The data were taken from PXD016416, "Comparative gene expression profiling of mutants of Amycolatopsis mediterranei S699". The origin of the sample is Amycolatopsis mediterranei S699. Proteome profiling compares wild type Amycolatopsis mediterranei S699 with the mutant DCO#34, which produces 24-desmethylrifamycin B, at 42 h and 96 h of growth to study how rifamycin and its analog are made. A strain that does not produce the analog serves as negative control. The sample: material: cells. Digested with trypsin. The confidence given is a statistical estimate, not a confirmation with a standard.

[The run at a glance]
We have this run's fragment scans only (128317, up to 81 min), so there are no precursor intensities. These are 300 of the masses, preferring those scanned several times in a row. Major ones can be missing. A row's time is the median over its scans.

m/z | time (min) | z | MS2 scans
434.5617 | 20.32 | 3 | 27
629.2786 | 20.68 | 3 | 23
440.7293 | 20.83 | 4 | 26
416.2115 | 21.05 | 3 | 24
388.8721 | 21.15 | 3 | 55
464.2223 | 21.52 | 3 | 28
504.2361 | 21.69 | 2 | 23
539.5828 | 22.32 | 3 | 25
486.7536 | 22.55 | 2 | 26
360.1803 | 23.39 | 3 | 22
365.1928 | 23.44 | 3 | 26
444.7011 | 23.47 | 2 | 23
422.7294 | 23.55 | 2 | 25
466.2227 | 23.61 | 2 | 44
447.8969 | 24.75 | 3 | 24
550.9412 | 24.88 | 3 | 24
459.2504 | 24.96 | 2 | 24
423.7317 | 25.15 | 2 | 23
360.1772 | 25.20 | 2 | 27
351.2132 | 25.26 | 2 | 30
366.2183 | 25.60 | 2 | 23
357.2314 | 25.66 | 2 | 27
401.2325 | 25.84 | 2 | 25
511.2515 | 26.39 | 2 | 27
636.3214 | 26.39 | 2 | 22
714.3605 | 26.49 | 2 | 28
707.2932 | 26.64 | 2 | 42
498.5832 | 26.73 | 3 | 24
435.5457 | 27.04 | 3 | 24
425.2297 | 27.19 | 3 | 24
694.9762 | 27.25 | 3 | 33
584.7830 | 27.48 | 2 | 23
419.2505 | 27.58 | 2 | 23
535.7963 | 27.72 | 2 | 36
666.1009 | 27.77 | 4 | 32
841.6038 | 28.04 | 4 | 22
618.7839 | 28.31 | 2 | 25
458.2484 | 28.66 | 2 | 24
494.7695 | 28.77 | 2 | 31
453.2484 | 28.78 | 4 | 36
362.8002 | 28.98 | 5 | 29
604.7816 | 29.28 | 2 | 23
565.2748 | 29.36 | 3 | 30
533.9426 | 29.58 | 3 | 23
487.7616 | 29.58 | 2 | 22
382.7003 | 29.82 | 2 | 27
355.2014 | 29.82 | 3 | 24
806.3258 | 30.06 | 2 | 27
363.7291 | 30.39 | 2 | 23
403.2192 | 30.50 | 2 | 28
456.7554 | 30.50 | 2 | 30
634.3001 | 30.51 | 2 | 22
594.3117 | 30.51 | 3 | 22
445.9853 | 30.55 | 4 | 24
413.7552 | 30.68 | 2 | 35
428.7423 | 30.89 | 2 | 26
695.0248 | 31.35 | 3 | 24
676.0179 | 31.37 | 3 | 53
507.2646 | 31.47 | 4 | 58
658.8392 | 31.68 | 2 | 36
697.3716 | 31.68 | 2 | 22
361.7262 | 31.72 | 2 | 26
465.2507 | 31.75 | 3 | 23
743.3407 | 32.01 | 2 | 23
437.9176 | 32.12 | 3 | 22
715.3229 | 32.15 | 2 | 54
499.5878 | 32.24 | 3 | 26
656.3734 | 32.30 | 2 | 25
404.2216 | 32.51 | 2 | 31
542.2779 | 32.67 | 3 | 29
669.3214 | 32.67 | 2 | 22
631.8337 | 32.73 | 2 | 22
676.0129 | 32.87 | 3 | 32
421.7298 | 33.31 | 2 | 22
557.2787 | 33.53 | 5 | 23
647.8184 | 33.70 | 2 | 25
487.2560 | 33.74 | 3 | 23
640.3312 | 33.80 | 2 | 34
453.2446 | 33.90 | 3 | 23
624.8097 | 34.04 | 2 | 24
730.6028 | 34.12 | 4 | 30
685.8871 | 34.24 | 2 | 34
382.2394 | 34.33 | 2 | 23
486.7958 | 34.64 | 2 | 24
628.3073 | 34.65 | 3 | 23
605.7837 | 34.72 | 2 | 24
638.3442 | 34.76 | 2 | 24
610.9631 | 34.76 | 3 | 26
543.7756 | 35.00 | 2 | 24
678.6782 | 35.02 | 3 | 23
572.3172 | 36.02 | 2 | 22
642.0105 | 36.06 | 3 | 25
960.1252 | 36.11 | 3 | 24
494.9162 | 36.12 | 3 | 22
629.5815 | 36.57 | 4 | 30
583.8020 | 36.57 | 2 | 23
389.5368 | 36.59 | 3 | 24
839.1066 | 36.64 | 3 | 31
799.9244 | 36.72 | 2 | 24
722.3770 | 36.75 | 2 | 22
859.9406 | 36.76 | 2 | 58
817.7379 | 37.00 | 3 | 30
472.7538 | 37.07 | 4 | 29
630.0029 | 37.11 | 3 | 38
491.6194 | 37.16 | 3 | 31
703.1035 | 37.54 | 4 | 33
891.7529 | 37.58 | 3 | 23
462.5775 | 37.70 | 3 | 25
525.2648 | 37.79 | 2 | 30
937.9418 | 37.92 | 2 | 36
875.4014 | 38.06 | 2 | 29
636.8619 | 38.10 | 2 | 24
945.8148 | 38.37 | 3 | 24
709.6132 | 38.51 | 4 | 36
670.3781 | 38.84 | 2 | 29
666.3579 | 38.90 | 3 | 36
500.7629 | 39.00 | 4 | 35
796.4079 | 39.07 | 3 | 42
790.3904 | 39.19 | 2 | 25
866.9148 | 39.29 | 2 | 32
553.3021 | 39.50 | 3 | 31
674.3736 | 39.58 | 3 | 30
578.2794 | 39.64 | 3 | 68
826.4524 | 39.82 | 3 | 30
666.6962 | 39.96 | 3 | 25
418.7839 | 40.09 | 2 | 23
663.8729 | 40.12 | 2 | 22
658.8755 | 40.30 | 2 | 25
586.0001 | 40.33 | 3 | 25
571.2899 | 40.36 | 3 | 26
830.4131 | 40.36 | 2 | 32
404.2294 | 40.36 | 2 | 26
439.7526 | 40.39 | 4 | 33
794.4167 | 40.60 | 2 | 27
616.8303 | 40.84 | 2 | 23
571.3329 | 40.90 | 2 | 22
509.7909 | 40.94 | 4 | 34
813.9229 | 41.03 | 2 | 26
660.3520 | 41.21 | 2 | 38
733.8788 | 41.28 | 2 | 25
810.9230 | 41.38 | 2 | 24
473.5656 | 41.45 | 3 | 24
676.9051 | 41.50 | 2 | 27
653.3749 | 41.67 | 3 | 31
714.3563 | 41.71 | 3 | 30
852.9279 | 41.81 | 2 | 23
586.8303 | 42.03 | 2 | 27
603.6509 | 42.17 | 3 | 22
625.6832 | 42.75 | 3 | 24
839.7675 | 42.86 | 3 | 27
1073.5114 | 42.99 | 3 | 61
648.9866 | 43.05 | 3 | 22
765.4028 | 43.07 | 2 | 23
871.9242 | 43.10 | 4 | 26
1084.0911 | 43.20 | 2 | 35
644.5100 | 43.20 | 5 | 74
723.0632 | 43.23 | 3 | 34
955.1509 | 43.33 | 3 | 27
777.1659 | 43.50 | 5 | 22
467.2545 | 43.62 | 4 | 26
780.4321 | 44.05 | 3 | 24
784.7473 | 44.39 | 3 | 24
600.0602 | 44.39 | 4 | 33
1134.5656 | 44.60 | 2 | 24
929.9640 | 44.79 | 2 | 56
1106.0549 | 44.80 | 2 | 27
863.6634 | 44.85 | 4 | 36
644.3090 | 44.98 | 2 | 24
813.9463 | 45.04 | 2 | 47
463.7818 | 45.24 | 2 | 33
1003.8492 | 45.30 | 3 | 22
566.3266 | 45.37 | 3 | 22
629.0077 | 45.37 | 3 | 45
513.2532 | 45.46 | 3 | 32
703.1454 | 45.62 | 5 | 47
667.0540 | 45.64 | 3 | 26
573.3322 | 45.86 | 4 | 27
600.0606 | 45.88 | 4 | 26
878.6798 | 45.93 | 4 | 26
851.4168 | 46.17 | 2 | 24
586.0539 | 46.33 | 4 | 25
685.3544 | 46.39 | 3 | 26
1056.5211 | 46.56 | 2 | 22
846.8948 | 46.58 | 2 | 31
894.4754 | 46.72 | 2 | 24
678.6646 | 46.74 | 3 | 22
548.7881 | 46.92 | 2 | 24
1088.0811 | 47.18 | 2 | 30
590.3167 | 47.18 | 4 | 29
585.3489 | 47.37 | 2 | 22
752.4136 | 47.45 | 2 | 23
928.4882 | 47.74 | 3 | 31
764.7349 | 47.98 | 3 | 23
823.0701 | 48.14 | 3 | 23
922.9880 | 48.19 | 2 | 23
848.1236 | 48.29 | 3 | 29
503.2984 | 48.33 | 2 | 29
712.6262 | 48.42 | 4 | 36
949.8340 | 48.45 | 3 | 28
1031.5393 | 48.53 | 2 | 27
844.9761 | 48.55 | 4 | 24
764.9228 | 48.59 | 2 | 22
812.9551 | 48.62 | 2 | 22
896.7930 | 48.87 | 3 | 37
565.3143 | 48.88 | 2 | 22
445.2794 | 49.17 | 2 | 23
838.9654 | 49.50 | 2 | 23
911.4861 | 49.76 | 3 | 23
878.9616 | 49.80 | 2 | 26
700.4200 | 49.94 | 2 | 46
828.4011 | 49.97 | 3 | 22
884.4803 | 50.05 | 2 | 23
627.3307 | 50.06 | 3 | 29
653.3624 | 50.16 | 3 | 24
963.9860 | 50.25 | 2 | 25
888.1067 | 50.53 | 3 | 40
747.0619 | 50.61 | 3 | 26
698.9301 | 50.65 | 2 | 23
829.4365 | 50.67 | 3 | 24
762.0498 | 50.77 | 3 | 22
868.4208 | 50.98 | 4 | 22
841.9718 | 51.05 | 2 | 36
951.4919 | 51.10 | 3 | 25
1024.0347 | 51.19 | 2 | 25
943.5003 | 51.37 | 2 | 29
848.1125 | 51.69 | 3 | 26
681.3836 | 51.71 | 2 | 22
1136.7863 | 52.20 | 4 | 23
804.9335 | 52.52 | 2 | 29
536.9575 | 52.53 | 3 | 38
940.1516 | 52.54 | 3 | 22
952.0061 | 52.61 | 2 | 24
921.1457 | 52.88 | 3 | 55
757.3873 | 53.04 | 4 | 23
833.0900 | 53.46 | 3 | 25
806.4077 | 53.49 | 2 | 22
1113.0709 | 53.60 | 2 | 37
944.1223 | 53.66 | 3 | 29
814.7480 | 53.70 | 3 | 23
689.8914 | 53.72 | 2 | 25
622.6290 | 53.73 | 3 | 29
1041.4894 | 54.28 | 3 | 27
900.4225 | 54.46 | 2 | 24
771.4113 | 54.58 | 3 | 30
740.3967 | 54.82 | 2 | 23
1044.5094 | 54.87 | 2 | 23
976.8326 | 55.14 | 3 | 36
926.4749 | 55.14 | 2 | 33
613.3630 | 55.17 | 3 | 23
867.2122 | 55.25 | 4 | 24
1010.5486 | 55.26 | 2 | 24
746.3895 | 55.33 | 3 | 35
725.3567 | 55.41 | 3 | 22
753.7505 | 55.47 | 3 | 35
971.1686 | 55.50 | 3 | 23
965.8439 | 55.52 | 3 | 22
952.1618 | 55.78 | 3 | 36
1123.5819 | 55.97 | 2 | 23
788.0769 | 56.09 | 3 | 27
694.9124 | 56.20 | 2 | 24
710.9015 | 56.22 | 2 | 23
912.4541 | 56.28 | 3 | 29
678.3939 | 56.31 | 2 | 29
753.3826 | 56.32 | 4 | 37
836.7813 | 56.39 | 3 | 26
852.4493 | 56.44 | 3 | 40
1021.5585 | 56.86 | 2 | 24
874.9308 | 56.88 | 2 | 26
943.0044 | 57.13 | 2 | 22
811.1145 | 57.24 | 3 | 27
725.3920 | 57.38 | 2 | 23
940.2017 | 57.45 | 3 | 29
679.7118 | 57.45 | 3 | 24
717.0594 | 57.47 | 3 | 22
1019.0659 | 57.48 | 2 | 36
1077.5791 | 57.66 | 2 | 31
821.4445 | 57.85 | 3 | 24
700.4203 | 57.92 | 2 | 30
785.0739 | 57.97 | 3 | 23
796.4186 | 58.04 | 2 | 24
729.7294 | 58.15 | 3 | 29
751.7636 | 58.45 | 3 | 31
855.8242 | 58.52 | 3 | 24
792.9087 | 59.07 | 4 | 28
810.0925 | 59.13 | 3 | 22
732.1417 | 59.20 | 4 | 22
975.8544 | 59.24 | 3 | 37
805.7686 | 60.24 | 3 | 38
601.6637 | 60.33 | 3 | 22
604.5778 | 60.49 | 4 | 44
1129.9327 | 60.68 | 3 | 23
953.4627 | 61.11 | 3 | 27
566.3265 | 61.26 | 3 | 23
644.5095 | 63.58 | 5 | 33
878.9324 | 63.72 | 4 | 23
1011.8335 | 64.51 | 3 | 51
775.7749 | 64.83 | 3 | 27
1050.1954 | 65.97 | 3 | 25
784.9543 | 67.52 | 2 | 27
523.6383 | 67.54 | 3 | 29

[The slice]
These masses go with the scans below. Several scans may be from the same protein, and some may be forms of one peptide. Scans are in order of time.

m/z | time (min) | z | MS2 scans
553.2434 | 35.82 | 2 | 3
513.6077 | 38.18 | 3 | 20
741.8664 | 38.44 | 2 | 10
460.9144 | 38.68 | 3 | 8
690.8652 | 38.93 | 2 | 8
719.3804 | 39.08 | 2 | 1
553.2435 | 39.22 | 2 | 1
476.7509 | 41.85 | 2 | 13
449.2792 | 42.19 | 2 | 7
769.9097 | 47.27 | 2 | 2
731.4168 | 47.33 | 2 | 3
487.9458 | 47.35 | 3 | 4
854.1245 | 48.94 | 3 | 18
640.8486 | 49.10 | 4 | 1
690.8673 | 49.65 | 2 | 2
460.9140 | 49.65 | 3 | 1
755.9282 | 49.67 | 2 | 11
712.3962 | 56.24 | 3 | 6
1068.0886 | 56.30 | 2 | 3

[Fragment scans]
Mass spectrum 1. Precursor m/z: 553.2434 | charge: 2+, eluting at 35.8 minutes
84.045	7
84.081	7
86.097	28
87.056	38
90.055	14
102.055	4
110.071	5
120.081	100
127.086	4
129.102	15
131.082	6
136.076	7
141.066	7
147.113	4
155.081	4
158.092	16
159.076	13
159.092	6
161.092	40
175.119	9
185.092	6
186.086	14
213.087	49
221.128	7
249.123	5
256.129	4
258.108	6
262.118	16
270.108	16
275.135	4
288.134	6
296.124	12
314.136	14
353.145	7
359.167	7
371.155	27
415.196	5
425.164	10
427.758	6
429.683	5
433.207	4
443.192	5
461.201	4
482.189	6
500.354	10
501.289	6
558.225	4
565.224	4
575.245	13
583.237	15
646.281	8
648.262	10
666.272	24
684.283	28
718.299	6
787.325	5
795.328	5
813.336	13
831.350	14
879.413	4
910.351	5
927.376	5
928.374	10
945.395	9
Suggested sequence: TGPDPDTFNAA (very strong)
Ions assigned: 87.056 immonium N | 90.055 y1+ | 120.081 immonium F | 127.086 int GP-CO | 131.082 a2+ | 141.066 b2-H2O+ | 155.081 int GP | 158.092 int NA-CO | 159.076 b2+ | 161.092 y2+ | 185.092 int PD-CO | 186.086 int NA | 213.087 int PD | 221.128 int TF-CO | 249.123 int TF | 256.129 b3+ | 258.108 y3-NH3+ | 262.118 int FN | 270.108 int GPD | 275.135 y3+ | 296.124 int PDT-H2O | 314.136 int PDT | 353.145 b4-H2O+ | 371.155 b4+ | 425.164 int PDPD | 461.201 int PDTF | 565.224 b6-H2O+ | 575.245 int PDTFN | 583.237 b6+ | 646.281 int PDTFNA | 666.272 b7-H2O+ | 684.283 b7+ | 718.299 y7-NH3+ | 813.336 b8-H2O+ | 831.350 b8+ | 927.376 b9-H2O+ | 928.374 b9-NH3+ | 945.395 b9+

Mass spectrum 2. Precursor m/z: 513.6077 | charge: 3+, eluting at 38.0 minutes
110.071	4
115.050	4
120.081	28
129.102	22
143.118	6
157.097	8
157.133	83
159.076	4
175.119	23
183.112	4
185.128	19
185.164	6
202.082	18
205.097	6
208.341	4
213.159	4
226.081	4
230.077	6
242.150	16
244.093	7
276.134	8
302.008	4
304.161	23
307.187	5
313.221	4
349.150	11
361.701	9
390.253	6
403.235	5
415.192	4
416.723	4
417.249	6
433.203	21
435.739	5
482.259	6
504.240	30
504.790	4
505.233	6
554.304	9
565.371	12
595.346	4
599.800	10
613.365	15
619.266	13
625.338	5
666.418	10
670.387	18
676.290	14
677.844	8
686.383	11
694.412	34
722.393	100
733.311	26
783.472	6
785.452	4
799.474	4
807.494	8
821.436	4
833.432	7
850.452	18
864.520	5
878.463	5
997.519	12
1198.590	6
Suggested sequence: AIGVSNFQPAHLER (very strong)
Ions assigned: 110.071 immonium H | 120.081 immonium F | 129.102 int GV-CO | 157.097 int GV | 157.133 a2+ | 175.119 y1+ | 185.128 b2+ | 202.082 int SN | 242.150 b3+ | 276.134 int FQ | 304.161 y2+ | 349.150 int SNF | 361.701 y6++ | 416.723 y7-H2O++ | 417.249 y3+ | 554.304 y4+ | 599.800 y10++ | 625.338 y5+ | 677.844 y12++ | 722.393 y6+ | 833.432 y7-NH3+ | 850.452 y7+ | 997.519 y8+ | 1198.590 y10+

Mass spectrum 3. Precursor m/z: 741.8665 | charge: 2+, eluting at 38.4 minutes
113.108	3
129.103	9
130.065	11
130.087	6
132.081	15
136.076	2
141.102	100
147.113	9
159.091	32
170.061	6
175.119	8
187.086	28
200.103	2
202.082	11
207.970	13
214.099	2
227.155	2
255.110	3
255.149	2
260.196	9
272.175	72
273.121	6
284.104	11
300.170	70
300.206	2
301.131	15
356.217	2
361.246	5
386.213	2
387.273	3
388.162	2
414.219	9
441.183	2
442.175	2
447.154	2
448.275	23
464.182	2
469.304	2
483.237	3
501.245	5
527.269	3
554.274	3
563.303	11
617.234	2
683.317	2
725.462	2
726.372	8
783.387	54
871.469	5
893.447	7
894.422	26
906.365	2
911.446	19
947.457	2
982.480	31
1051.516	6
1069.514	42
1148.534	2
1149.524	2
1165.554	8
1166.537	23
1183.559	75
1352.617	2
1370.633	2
Suggested sequence: LWNSAQGYDSTLK (very strong)
Ions assigned: 129.103 y1-H2O+ | 130.087 y1-NH3+ | 136.076 immonium Y | 147.113 y1+ | 159.091 immonium W | 200.103 int AQ | 202.082 int NS | 255.110 int NSA-H2O | 260.196 y2+ | 272.175 a2+ | 273.121 int NSA | 300.170 b2+ | 301.131 int WN | 361.246 y3+ | 388.162 int WNS | 448.275 y4+ | 483.237 b4-H2O+ | 501.245 b4+ | 554.274 b5-H2O+ | 563.303 y5+ | 683.317 b6-NH3+ | 726.372 y6+ | 783.387 y7+ | 894.422 y8-NH3+ | 911.446 y8+ | 982.480 y9+ | 1069.514 y10+ | 1165.554 y11-H2O+ | 1166.537 y11-NH3+ | 1183.559 y11+ | 1352.617 y12-NH3+

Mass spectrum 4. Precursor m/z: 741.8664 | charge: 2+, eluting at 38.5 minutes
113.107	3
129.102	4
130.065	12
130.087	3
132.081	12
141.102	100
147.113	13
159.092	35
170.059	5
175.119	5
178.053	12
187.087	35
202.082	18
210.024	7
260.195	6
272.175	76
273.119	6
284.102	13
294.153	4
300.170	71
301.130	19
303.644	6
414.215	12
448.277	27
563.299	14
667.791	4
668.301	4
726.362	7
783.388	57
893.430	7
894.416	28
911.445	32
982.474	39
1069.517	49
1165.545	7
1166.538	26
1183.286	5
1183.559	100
Same precursor as scan 3 and at about the same time. Shared peaks include that scan's y4+, y5+, y6+, y7+, y8+, y9+, y10+ and y11+.
Suggested sequence: LWNSAQGYDSTLK (very strong)
Ions assigned: 129.102 y1-H2O+ | 130.087 y1-NH3+ | 147.113 y1+ | 159.092 immonium W | 202.082 int NS | 260.195 y2+ | 272.175 a2+ | 273.119 int NSA | 300.170 b2+ | 301.130 int WN | 414.215 b3+ | 448.277 y4+ | 563.299 y5+ | 726.362 y6+ | 783.388 y7+ | 893.430 y8-H2O+ | 894.416 y8-NH3+ | 911.445 y8+ | 982.474 y9+ | 1069.517 y10+ | 1165.545 y11-H2O+ | 1166.538 y11-NH3+ | 1183.559 y11+

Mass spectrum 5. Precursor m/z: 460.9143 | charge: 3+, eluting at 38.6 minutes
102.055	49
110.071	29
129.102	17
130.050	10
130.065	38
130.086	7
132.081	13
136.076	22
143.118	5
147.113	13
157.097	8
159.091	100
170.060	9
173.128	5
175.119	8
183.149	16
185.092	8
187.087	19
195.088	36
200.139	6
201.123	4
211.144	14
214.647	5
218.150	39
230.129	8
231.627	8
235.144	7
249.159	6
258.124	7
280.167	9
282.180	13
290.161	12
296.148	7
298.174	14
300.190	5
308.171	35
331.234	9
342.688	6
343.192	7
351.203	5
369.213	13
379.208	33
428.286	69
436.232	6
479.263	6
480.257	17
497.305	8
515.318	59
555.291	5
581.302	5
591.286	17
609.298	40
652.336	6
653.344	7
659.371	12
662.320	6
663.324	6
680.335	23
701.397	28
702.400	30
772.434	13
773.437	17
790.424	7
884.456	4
Suggested sequence: HGIATEAWSPLAK (very strong)
Ions assigned: 102.055 immonium E | 110.071 immonium H | 129.102 y1-H2O+ | 130.086 y1-NH3+ | 147.113 y1+ | 157.097 int SP-CO | 159.091 immonium W | 183.149 int PL-CO | 185.092 int SP | 195.088 b2+ | 200.139 y2-H2O+ | 201.123 y2-NH3+ | 211.144 int PL | 214.647 y4++ | 218.150 y2+ | 230.129 int AW-CO | 231.627 b5-H2O++ | 249.159 y5-H2O++ | 258.124 int AW | 280.167 int SPL-H2O | 282.180 int PLA | 290.161 b3-H2O+ | 296.148 b6-H2O++ | 298.174 int SPL | 308.171 b3+ | 331.234 y3+ | 342.688 y6-NH3++ | 351.203 y6++ | 369.213 int SPLA | 379.208 b4+ | 428.286 y4+ | 480.257 b5+ | 497.305 y5-H2O+ | 515.318 y5+ | 581.302 a6+ | 591.286 b6-H2O+ | 609.298 b6+ | 652.336 a7+ | 662.320 b7-H2O+ | 680.335 b7+ | 701.397 y6+ | 772.434 y7+ | 884.456 y8-NH3+

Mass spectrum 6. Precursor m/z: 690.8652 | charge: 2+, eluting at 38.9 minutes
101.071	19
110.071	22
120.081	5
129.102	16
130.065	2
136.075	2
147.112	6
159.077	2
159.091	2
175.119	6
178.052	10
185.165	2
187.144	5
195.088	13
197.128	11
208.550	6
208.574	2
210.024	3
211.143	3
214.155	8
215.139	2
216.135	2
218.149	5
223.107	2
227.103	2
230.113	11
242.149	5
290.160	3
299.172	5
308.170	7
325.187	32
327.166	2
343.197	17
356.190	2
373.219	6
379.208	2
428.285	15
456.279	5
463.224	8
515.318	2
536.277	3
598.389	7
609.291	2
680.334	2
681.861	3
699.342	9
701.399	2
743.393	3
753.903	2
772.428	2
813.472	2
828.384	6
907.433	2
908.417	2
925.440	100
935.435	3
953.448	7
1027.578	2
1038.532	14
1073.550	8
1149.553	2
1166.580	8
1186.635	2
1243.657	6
The same neutral mass as scan 5, in a different charge state and at about the same time. Recurring here: that scan's b6+, b7+, y1+, y2+, y4+, y5+, y6+ and y7+.
Suggested sequence: HGIATEAWSPLAK (very strong)
Ions assigned: 110.071 immonium H | 129.102 y1-H2O+ | 147.112 y1+ | 159.091 immonium W | 195.088 b2+ | 218.149 y2+ | 242.149 int GIA | 290.160 b3-H2O+ | 308.170 b3+ | 379.208 b4+ | 428.285 y4+ | 515.318 y5+ | 609.291 b6+ | 680.334 b7+ | 681.861 parent-H2O++ | 701.399 y6+ | 772.428 y7+ | 935.435 b9-H2O+ | 953.448 b9+ | 1073.550 y10+ | 1186.635 y11+ | 1243.657 y12+
Likely also present: ITQLPEYYPTR, charge 2, m/z 690.86; its peaks: 175.119 y1+ | 215.139 b2+ | 343.197 b3+ | 373.219 y3+ | 456.279 b4+ | 536.277 y4+ | 699.342 y5+ | 828.384 y6+ | 925.440 y7+ | 1166.580 y9+

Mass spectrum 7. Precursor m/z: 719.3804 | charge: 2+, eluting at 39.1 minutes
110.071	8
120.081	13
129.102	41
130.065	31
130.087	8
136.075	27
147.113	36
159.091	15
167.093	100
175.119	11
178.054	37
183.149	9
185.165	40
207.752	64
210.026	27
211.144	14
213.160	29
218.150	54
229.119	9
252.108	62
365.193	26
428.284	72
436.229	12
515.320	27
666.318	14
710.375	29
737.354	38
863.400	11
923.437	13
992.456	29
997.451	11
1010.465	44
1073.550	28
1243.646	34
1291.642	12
Compared with scan 5, this peptide measures about 57.03 Da heavier. Recurring here: that scan's y1+, y2+, y4+ and y5+. Moved by the same mass: scan 5's b2+ to 252.108, b3+ to 365.193, b4+ to 436.229, b6+ to 666.318, b7+ to 737.354.
Suggested sequence: H[Carbamidomethyl]GIATEAWSPLAK (moderate); or [Carbamidomethyl]-HGIATEAWSPLAK (very weak)
The site of the modification is ambiguous.
Ions assigned for the first candidate: 110.071 immonium H | 129.102 y1-H2O+ | 130.087 y1-NH3+ | 147.113 y1+ | 159.091 immonium W | 167.093 a1+ | 183.149 int PL-CO | 211.144 int PL | 218.150 y2+ | 252.108 b2+ | 365.193 b3+ | 428.284 y4+ | 436.229 b4+ | 515.320 y5+ | 666.318 b6+ | 710.375 parent-H2O++ | 737.354 b7+ | 923.437 b8+ | 992.456 b9-H2O+ | 1010.465 b9+ | 1073.550 y10+ | 1291.642 b12+

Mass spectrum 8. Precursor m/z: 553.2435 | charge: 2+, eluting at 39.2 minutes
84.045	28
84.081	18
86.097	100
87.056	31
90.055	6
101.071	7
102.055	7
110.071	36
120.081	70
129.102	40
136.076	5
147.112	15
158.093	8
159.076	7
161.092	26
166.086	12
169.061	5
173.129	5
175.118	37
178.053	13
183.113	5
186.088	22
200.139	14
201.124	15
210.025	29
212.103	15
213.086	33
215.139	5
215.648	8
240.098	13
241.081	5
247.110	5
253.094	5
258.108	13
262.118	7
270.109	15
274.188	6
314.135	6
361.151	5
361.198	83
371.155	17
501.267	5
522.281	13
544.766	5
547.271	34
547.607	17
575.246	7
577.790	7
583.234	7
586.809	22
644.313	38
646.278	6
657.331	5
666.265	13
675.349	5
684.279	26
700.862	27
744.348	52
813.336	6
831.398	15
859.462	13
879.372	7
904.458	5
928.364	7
Same precursor as scan 1, but 3 min later. Recurring here: that scan's b2+, b4+, b6+, b7+, y1+ and y2+.
Suggested sequence: TGPDPDTFNAA (very strong)
Ions assigned: 87.056 immonium N | 90.055 y1+ | 120.081 immonium F | 159.076 b2+ | 161.092 y2+ | 258.108 y3-NH3+ | 371.155 b4+ | 583.234 b6+ | 684.279 b7+ | 813.336 b8-H2O+ | 928.364 b9-NH3+

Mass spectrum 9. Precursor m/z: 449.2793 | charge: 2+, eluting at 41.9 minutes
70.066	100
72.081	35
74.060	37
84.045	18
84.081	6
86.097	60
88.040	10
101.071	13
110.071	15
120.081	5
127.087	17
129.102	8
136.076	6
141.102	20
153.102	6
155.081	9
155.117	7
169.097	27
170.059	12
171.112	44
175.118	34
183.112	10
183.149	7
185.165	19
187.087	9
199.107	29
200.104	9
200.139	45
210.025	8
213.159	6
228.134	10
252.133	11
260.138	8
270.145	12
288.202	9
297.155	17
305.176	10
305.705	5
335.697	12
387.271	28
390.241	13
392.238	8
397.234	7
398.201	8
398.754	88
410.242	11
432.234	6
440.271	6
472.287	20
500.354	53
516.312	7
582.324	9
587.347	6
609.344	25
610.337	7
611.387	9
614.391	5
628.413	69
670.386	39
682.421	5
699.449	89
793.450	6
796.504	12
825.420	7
Suggested sequence: TPAQIVLR (very strong)
Ions assigned: 70.066 immonium P | 72.081 immonium V | 74.060 a1+ | 84.045 immonium Q-NH3 | 86.097 immonium L/I | 101.071 immonium Q | 141.102 int PA-CO | 169.097 int PA | 171.112 a2+ | 175.118 y1+ | 185.165 int IV-CO | 199.107 b2+ | 200.104 int AQ | 213.159 int IV | 252.133 b3-H2O+ | 270.145 b3+ | 288.202 y2+ | 297.155 int PAQ | 387.271 y3+ | 390.241 y7-NH3++ | 398.201 b4+ | 398.754 y7++ | 440.271 parent-H2O++ | 500.354 y4+ | 611.387 y5-NH3+ | 628.413 y5+ | 682.421 y6-NH3+ | 699.449 y6+ | 796.504 y7+

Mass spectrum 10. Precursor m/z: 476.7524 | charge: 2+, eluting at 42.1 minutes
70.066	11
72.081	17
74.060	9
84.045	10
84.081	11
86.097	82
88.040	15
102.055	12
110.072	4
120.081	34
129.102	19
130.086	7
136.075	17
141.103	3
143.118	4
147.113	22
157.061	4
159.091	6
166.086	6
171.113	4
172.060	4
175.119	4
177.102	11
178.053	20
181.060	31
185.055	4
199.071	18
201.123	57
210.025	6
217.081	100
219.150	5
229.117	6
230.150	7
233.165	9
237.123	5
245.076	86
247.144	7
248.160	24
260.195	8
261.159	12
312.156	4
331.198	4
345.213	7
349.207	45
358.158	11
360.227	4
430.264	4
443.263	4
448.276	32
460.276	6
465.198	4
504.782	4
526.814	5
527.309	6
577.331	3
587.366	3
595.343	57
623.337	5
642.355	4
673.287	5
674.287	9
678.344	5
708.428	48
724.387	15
Suggested sequence: DELFVTTK (very strong)
Ions assigned: 72.081 immonium V | 74.060 immonium T | 84.045 immonium E-H2O | 84.081 immonium K-NH3 | 86.097 immonium L/I | 88.040 a1+ | 102.055 immonium E | 120.081 immonium F | 129.102 y1-H2O+ | 130.086 y1-NH3+ | 147.113 y1+ | 201.123 int VT | 217.081 a2+ | 219.150 int FV-CO | 230.150 y2-H2O+ | 233.165 int LF-CO | 245.076 b2+ | 247.144 int FV | 248.160 y2+ | 261.159 int LF | 331.198 y3-H2O+ | 349.207 y3+ | 358.158 b3+ | 360.227 int LFV | 430.264 y4-H2O+ | 448.276 y4+ | 577.331 y5-H2O+ | 595.343 y5+ | 708.428 y6+

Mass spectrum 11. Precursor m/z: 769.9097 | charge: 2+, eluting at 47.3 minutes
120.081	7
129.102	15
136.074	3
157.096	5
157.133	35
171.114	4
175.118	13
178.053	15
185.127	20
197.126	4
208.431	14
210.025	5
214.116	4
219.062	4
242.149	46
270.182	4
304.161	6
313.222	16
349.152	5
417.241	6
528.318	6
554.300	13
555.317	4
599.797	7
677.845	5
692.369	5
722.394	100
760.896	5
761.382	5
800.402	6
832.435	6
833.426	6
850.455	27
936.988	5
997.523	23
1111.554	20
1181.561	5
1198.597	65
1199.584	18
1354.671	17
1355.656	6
The same neutral mass as scan 2, at another charge, but 9 min later. The peaks in common include that scan's y3+, y4+, y6+, y7+, y8+, y10+, y10++ and y12++.
Suggested sequence: AIGVSNFQPAHLER (very strong)
Ions assigned: 120.081 immonium F | 129.102 int GV-CO | 157.096 int GV | 157.133 a2+ | 171.114 int IG | 175.118 y1+ | 185.127 b2+ | 242.149 b3+ | 270.182 int IGV | 304.161 y2+ | 349.152 int SNF | 417.241 y3+ | 554.300 y4+ | 599.797 y10++ | 677.845 y12++ | 722.394 y6+ | 760.896 parent-H2O++ | 761.382 parent-NH3++ | 800.402 b8-NH3+ | 832.435 y7-H2O+ | 833.426 y7-NH3+ | 850.455 y7+ | 997.523 y8+ | 1111.554 y9+ | 1181.561 y10-NH3+ | 1198.597 y10+ | 1354.671 y12+

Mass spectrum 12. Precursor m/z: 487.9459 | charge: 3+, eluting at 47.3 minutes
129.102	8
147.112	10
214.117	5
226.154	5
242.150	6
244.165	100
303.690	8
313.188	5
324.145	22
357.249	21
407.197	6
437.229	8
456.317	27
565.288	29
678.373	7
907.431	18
Suggested sequence: WHLQLDNVVIPK (very strong)
Ions assigned: 129.102 y1-H2O+ | 147.112 y1+ | 214.117 int NV | 226.154 y2-H2O+ | 242.150 int LQ | 244.165 y2+ | 313.188 int NVV | 324.145 b2+ | 357.249 y3+ | 437.229 b3+ | 456.317 y4+ | 565.288 b4+ | 678.373 b5+

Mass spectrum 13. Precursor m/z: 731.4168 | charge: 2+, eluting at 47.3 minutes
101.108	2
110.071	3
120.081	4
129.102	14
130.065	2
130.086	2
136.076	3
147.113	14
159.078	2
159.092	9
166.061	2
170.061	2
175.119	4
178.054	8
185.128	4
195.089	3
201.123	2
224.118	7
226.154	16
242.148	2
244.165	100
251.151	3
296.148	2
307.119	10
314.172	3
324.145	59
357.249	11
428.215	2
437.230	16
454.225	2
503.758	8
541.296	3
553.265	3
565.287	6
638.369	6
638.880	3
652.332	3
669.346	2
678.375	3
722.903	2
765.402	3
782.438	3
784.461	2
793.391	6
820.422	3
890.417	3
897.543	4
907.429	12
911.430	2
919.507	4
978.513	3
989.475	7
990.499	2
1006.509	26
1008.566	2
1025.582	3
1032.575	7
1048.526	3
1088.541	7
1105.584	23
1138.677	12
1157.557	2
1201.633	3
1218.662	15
The same neutral mass as scan 12, at another charge and at about the same time. The peaks in common include that scan's b2+, b3+, b4+, b5+, y1+, y2+ and y3+.
Suggested sequence: WHLQLDNVVIPK (very strong)
Ions assigned: 101.108 immonium K | 110.071 immonium H | 129.102 y1-H2O+ | 130.086 y1-NH3+ | 147.113 y1+ | 159.092 immonium W | 226.154 y2-H2O+ | 242.148 int LQ | 244.165 y2+ | 251.151 int HL | 296.148 a2+ | 324.145 b2+ | 357.249 y3+ | 428.215 int DNVV | 437.230 b3+ | 454.225 b7++ | 503.758 b8++ | 565.287 b4+ | 638.369 y11++ | 678.375 b5+ | 722.903 parent-NH3++ | 765.402 a6+ | 784.461 y7+ | 793.391 b6+ | 890.417 b7-NH3+ | 897.543 y8+ | 907.429 b7+ | 978.513 a8+ | 989.475 b8-NH3+ | 1006.509 b8+ | 1008.566 y9-NH3+ | 1025.582 y9+ | 1088.541 b9-NH3+ | 1105.584 b9+ | 1138.677 y10+ | 1201.633 b10-NH3+ | 1218.662 b10+

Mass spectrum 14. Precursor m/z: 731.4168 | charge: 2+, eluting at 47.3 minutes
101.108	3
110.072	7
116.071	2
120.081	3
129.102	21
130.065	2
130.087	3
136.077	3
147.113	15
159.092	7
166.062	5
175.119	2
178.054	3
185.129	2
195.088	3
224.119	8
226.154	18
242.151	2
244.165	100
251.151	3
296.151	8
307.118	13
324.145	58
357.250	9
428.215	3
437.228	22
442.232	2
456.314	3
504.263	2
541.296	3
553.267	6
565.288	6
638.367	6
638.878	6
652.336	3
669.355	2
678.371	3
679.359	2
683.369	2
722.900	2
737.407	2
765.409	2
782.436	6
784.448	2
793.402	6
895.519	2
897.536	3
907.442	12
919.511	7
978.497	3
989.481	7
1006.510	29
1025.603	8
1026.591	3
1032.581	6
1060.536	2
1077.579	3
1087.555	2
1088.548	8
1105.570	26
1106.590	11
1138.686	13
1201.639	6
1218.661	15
Same precursor as scan 13 and at about the same time. Shared peaks include that scan's y1+, y2+, y3+, y7+, y8+, y9+, y10+ and y11++.
Suggested sequence: WHLQLDNVVIPK (very strong)
Ions assigned: 101.108 immonium K | 110.072 immonium H | 129.102 y1-H2O+ | 130.087 y1-NH3+ | 147.113 y1+ | 159.092 immonium W | 226.154 y2-H2O+ | 242.151 int LQ | 244.165 y2+ | 251.151 int HL | 296.151 a2+ | 324.145 b2+ | 357.250 y3+ | 428.215 int DNVV | 437.228 b3+ | 442.232 int LDNV | 456.314 y4+ | 565.288 b4+ | 638.367 y11++ | 678.371 b5+ | 722.900 parent-NH3++ | 784.448 y7+ | 793.402 b6+ | 897.536 y8+ | 907.442 b7+ | 989.481 b8-NH3+ | 1006.510 b8+ | 1025.603 y9+ | 1077.579 a9+ | 1087.555 b9-H2O+ | 1088.548 b9-NH3+ | 1105.570 b9+ | 1138.686 y10+ | 1201.639 b10-NH3+ | 1218.661 b10+

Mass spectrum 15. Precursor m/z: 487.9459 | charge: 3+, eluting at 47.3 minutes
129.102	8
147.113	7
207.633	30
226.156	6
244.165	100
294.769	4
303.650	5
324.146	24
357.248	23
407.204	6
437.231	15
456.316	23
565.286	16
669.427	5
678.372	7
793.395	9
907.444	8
Same precursor as scan 12 and at about the same time. Recurring here: scan 12's b2+, b3+, b4+, b5+, y1+, y2+, y3+ and y4+.
Suggested sequence: WHLQLDNVVIPK (very strong)
Ions assigned: 129.102 y1-H2O+ | 147.113 y1+ | 226.156 y2-H2O+ | 244.165 y2+ | 324.146 b2+ | 357.248 y3+ | 437.231 b3+ | 456.316 y4+ | 565.286 b4+ | 669.427 y6+ | 678.372 b5+ | 793.395 b6+ | 907.444 b7+

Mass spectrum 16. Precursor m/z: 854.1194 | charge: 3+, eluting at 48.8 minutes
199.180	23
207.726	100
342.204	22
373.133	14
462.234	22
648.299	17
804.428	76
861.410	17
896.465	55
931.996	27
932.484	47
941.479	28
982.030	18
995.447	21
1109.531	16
Suggested sequence: LLDAADVAPAVNQVELHPYLQQR (weak)
Ions assigned: 199.180 a2+ | 342.204 b3+ | 373.133 int DAAD | 804.428 y6+ | 896.465 y15++ | 931.996 y16++ | 941.479 y7+

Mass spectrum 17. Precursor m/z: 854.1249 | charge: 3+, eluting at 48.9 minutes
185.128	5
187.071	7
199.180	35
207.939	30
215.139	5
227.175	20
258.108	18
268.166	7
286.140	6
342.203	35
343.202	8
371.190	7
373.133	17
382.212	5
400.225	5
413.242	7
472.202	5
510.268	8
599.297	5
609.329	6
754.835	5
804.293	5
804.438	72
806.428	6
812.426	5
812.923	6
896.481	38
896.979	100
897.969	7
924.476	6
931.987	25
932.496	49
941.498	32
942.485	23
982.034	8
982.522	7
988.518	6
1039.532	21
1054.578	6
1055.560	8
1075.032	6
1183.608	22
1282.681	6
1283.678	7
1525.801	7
Suggested sequence: LLDAADVAPAVNQVELHPYLQQR (very strong)
Ions assigned: 187.071 int DA | 199.180 a2+ | 227.175 b2+ | 258.108 int DAA | 268.166 int VAP | 286.140 int ADV | 342.203 b3+ | 371.190 int LDAA | 373.133 int DAAD | 413.242 b4+ | 510.268 int PAVNQ | 599.297 b6+ | 804.438 y6+ | 812.426 y13++ | 812.923 y13++ isotope | 896.481 y15++ | 924.476 y7-NH3+ | 931.987 y16++ | 932.496 y16++ isotope | 941.498 y7+ | 1054.578 y8+ | 1183.608 y9+ | 1282.681 y10+ | 1283.678 y10+ isotope

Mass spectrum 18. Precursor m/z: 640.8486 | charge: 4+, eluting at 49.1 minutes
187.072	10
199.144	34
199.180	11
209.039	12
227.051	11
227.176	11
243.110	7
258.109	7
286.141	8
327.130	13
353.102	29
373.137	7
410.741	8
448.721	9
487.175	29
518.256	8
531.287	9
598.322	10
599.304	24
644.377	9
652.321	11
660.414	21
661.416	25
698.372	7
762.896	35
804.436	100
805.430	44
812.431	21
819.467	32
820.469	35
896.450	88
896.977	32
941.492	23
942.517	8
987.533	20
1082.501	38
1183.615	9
The same neutral mass as scan 17, at another charge and at about the same time. Recurring here: scan 17's b2+, b6+, y6+, y7+, y9+ and y13++.
Suggested sequence: LLDAADVAPAVNQVELHPYLQQR (strong)
Ions assigned: 199.180 a2+ | 227.176 b2+ | 258.109 int DAA | 286.141 int ADV | 373.137 int DAAD | 599.304 b6+ | 698.372 b7+ | 762.896 y12++ | 804.436 y6+ | 812.431 y13++ | 941.492 y7+ | 1183.615 y9+

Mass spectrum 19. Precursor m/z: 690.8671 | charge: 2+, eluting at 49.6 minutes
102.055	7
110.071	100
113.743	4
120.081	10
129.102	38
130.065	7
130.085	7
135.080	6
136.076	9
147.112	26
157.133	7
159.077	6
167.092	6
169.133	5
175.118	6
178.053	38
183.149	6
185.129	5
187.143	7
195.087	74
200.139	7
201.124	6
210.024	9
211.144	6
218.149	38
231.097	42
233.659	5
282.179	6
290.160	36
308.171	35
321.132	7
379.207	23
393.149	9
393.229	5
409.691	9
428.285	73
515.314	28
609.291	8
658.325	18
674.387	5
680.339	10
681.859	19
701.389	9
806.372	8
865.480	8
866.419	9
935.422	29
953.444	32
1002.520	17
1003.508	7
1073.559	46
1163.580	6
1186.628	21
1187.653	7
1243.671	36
The same neutral mass as scan 5, at another charge, but 11 min later. Shared peaks include scan 5's b4+, b6+, b7+, y1+, y2+, y4+, y5+ and y6+.
Suggested sequence: HGIATEAWSPLAK (very strong)
Ions assigned: 102.055 immonium E | 110.071 immonium H | 129.102 y1-H2O+ | 130.085 y1-NH3+ | 147.112 y1+ | 157.133 int IA-CO | 167.092 a2+ | 183.149 int PL-CO | 185.129 int IA | 195.087 b2+ | 200.139 y2-H2O+ | 201.124 y2-NH3+ | 211.144 int PL | 218.149 y2+ | 231.097 int TE | 282.179 int PLA | 290.160 b3-H2O+ | 308.171 b3+ | 379.207 b4+ | 428.285 y4+ | 515.314 y5+ | 609.291 b6+ | 680.339 b7+ | 681.859 parent-H2O++ | 701.389 y6+ | 866.419 b8+ | 935.422 b9-H2O+ | 953.444 b9+ | 1002.520 y9+ | 1073.559 y10+ | 1163.580 b11+ | 1186.628 y11+ | 1243.671 y12+

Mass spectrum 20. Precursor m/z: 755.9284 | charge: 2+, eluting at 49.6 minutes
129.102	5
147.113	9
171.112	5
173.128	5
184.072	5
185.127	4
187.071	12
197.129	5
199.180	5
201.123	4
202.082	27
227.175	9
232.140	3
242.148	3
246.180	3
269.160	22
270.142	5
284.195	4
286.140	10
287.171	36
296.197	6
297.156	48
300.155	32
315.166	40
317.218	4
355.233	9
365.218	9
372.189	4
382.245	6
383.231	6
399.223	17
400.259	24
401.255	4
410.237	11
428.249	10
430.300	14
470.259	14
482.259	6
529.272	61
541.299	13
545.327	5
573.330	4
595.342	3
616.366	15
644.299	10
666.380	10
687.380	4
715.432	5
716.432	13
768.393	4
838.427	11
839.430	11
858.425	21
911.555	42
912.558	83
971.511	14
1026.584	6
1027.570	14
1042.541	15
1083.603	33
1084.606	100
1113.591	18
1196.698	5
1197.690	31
Suggested sequence: GGSLLGDPVVADLAVK (very strong)
Ions assigned: 129.102 y1-H2O+ | 147.113 y1+ | 184.072 b3-H2O+ | 202.082 b3+ | 246.180 y2+ | 284.195 int LLG | 286.140 int LGD | 287.171 a4+ | 296.197 int PVV | 297.156 b4-H2O+ | 315.166 b4+ | 317.218 y3+ | 410.237 b5-H2O+ | 428.249 b5+ | 430.300 y4+ | 482.259 int PVVAD | 545.327 y5+ | 595.342 int PVVADL | 616.366 y6+ | 715.432 y7+ | 911.555 y9+ | 1026.584 y10+ | 1083.603 y11+ | 1196.698 y12+
Likely also present: DALVAAITLDPAEGR, charge 2, m/z 756.40; its peaks: 187.071 b2+ | 232.140 y2+ | 300.155 b3+ | 399.223 b4+ | 470.259 b5+ | 529.272 y5+ | 541.299 b6+ | 644.299 y6+ | 858.425 y8+ | 971.511 y9+ | 1113.591 y11+

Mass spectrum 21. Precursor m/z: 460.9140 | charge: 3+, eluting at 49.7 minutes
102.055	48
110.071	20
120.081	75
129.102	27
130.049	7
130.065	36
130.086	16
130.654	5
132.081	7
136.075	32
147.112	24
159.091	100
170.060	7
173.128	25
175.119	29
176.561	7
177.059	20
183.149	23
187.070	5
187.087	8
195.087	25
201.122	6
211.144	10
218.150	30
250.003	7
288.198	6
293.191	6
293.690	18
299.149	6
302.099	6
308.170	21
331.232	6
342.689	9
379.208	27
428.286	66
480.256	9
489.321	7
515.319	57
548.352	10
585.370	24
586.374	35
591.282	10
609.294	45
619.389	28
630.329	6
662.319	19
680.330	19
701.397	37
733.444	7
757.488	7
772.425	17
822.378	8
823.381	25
Same neutral mass as scan 19, at another charge and at about the same time. Shared peaks include that scan's b4+, b6+, b7+, y1+, y2+, y4+, y5+ and y6+.
Suggested sequence: HGIATEAWSPLAK (very strong)
Ions assigned: 102.055 immonium E | 110.071 immonium H | 129.102 y1-H2O+ | 130.086 y1-NH3+ | 147.112 y1+ | 159.091 immonium W | 183.149 int PL-CO | 195.087 b2+ | 201.122 y2-NH3+ | 211.144 int PL | 218.150 y2+ | 308.170 b3+ | 331.232 y3+ | 342.689 y6-NH3++ | 379.208 b4+ | 428.286 y4+ | 480.256 b5+ | 515.319 y5+ | 591.282 b6-H2O+ | 609.294 b6+ | 662.319 b7-H2O+ | 680.330 b7+ | 701.397 y6+

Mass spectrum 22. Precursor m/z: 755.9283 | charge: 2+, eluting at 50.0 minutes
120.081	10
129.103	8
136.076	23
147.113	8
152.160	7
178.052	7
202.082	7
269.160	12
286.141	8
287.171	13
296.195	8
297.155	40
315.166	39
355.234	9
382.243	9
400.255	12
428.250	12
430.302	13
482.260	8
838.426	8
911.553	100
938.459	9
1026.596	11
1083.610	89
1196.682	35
Same precursor as scan 20 and at about the same time. Recurring here: that scan's b3+, b4+, b5+, y1+, y4+, y9+, y11+ and y12+.
Suggested sequence: GGSLLGDPVVADLAVK (strong)
Ions assigned: 129.103 y1-H2O+ | 147.113 y1+ | 202.082 b3+ | 286.141 int LGD | 287.171 a4+ | 296.195 int PVV | 297.155 b4-H2O+ | 315.166 b4+ | 400.255 a5+ | 428.250 b5+ | 430.302 y4+ | 482.260 int PVVAD | 911.553 y9+ | 1083.610 y11+ | 1196.682 y12+

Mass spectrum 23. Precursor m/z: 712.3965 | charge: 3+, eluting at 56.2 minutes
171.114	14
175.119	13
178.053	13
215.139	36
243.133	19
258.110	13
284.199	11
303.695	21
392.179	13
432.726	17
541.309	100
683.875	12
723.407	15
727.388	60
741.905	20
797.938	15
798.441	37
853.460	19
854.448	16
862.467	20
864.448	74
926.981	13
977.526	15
Suggested sequence: LGLEQLDLYLIHWPTPAR (strong)
Ions assigned: 171.114 b2+ | 175.119 y1+ | 215.139 int LE-CO | 243.133 int LE | 258.110 int EQ | 284.199 b3+ | 392.179 int DLY | 432.726 y7++ | 541.309 y5+ | 683.875 y11++ | 727.388 y6+ | 797.938 b13++ | 853.460 y14-NH3++ | 864.448 y7+ | 977.526 y8+

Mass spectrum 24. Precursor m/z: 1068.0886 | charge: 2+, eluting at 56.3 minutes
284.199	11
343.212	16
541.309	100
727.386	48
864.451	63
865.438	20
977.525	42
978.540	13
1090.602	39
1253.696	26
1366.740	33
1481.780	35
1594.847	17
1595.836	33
The same neutral mass as scan 23, at another charge and at about the same time. The peaks in common include scan 23's b3+, y6+, y7+ and y8+.
Suggested sequence: LGLEQLDLYLIHWPTPAR (very strong)
Ions assigned: 284.199 b3+ | 343.212 y3+ | 541.309 b5+ | 727.386 y6+ | 864.451 y7+ | 977.525 y8+ | 1090.602 y9+ | 1253.696 y10+ | 1366.740 y11+ | 1481.780 y12+ | 1594.847 b13+

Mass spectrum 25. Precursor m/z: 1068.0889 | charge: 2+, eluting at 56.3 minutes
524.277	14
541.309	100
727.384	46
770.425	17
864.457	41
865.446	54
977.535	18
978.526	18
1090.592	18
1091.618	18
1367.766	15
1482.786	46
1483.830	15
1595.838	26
Same precursor as scan 24 and at about the same time. Shared peaks include scan 24's b5+, y6+, y7+ and y8+.
Suggested sequence: LGLEQLDLYLIHWPTPAR (weak)
Ions assigned: 524.277 b5-NH3+ | 541.309 b5+ | 727.384 y6+ | 864.457 y7+ | 977.535 y8+

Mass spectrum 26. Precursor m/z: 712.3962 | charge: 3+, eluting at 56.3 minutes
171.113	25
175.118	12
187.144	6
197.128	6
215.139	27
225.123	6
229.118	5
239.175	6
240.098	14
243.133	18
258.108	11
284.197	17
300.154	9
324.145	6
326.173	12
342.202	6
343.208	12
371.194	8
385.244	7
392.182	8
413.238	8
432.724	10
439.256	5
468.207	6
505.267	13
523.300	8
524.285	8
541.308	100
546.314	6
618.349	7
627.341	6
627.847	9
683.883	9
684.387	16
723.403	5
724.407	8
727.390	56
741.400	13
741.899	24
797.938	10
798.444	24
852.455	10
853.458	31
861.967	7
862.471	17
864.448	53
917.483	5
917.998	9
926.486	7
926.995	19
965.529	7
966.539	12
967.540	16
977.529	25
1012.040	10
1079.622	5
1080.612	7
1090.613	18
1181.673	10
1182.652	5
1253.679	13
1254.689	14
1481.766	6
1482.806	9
Same precursor as scan 23 and at about the same time. Shared peaks include that scan's b3+, b13++, y1+, y6+, y7+, y7++, y8+ and y11++.
Suggested sequence: LGLEQLDLYLIHWPTPAR (very strong)
Ions assigned: 171.113 b2+ | 175.118 y1+ | 215.139 int LE-CO | 225.123 int LE-H2O | 229.118 int LD | 240.098 int EQ-H2O | 243.133 int LE | 258.108 int EQ | 284.197 b3+ | 300.154 int GLE | 324.145 int HW | 342.202 int LDL | 343.208 y3+ | 371.194 int LEQ | 385.244 a4+ | 392.182 int DLY | 413.238 b4+ | 432.724 y7++ | 505.267 int LDLY | 523.300 y5-H2O+ | 524.285 y5-NH3+ | 627.341 y10++ | 627.847 y10++ isotope | 683.883 y11++ | 684.387 y11++ isotope | 727.390 y6+ | 741.400 y12++ | 797.938 b13++ | 853.458 y14-NH3++ | 861.967 y14++ | 864.448 y7+ | 917.483 y15-H2O++ | 926.486 y15++ | 977.529 y8+ | 1090.613 y9+ | 1253.679 y10+ | 1254.689 b11-NH3+

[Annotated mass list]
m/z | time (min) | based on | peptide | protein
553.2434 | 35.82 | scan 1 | TGPDPDTFNAA | Oxidoreductase (A0A9R0P331)
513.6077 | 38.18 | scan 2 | AIGVSNFQPAHLER | Oxidoreductase (A0A9R0P331)
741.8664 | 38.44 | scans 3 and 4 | LWNSAQGYDSTLK | Oxidoreductase (A0A9R0P331)
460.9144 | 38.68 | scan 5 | HGIATEAWSPLAK | Oxidoreductase (A0A9R0P331)
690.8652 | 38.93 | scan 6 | HGIATEAWSPLAK | Oxidoreductase (A0A9R0P331)
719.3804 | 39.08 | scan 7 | H[Carbamidomethyl]GIATEAWSPLAK (uncertain) | Oxidoreductase (A0A9R0P331), if the peptide is right
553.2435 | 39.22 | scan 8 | TGPDPDTFNAA | Oxidoreductase (A0A9R0P331)
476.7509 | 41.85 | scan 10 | DELFVTTK | Oxidoreductase (A0A9R0P331)
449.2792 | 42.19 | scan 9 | TPAQIVLR | Oxidoreductase (A0A9R0P331)
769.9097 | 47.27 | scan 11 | AIGVSNFQPAHLER | Oxidoreductase (A0A9R0P331)
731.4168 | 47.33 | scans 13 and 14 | WHLQLDNVVIPK | Oxidoreductase (A0A9R0P331)
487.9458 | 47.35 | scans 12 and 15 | WHLQLDNVVIPK | Oxidoreductase (A0A9R0P331)
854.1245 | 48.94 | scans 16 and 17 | LLDAADVAPAVNQVELHPYLQQR | Oxidoreductase (A0A9R0P331)
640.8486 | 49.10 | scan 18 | LLDAADVAPAVNQVELHPYLQQR | Oxidoreductase (A0A9R0P331)
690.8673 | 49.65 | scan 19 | HGIATEAWSPLAK | Oxidoreductase (A0A9R0P331)
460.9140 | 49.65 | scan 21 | HGIATEAWSPLAK | Oxidoreductase (A0A9R0P331)
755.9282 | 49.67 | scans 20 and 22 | GGSLLGDPVVADLAVK | Oxidoreductase (A0A9R0P331)
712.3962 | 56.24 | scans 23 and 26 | LGLEQLDLYLIHWPTPAR | Oxidoreductase (A0A9R0P331)
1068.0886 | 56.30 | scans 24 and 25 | LGLEQLDLYLIHWPTPAR | Oxidoreductase (A0A9R0P331)

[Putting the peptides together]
- Scans 1, 2, 3, 4, 5, 6, 8, 9, 10, 11, 12, 13, 14, 15, 17, 18, 19, 20, 21, 22, 23, 24 and 26: 10 peptides of Oxidoreductase (RAM_34775, A0A9R0P331). These scans cover residues 69-89, 98-115, 136-172, 181-209, 213-232 and 267-277 of its 277 residues. Scans 7, 16 and 25 may belong here too.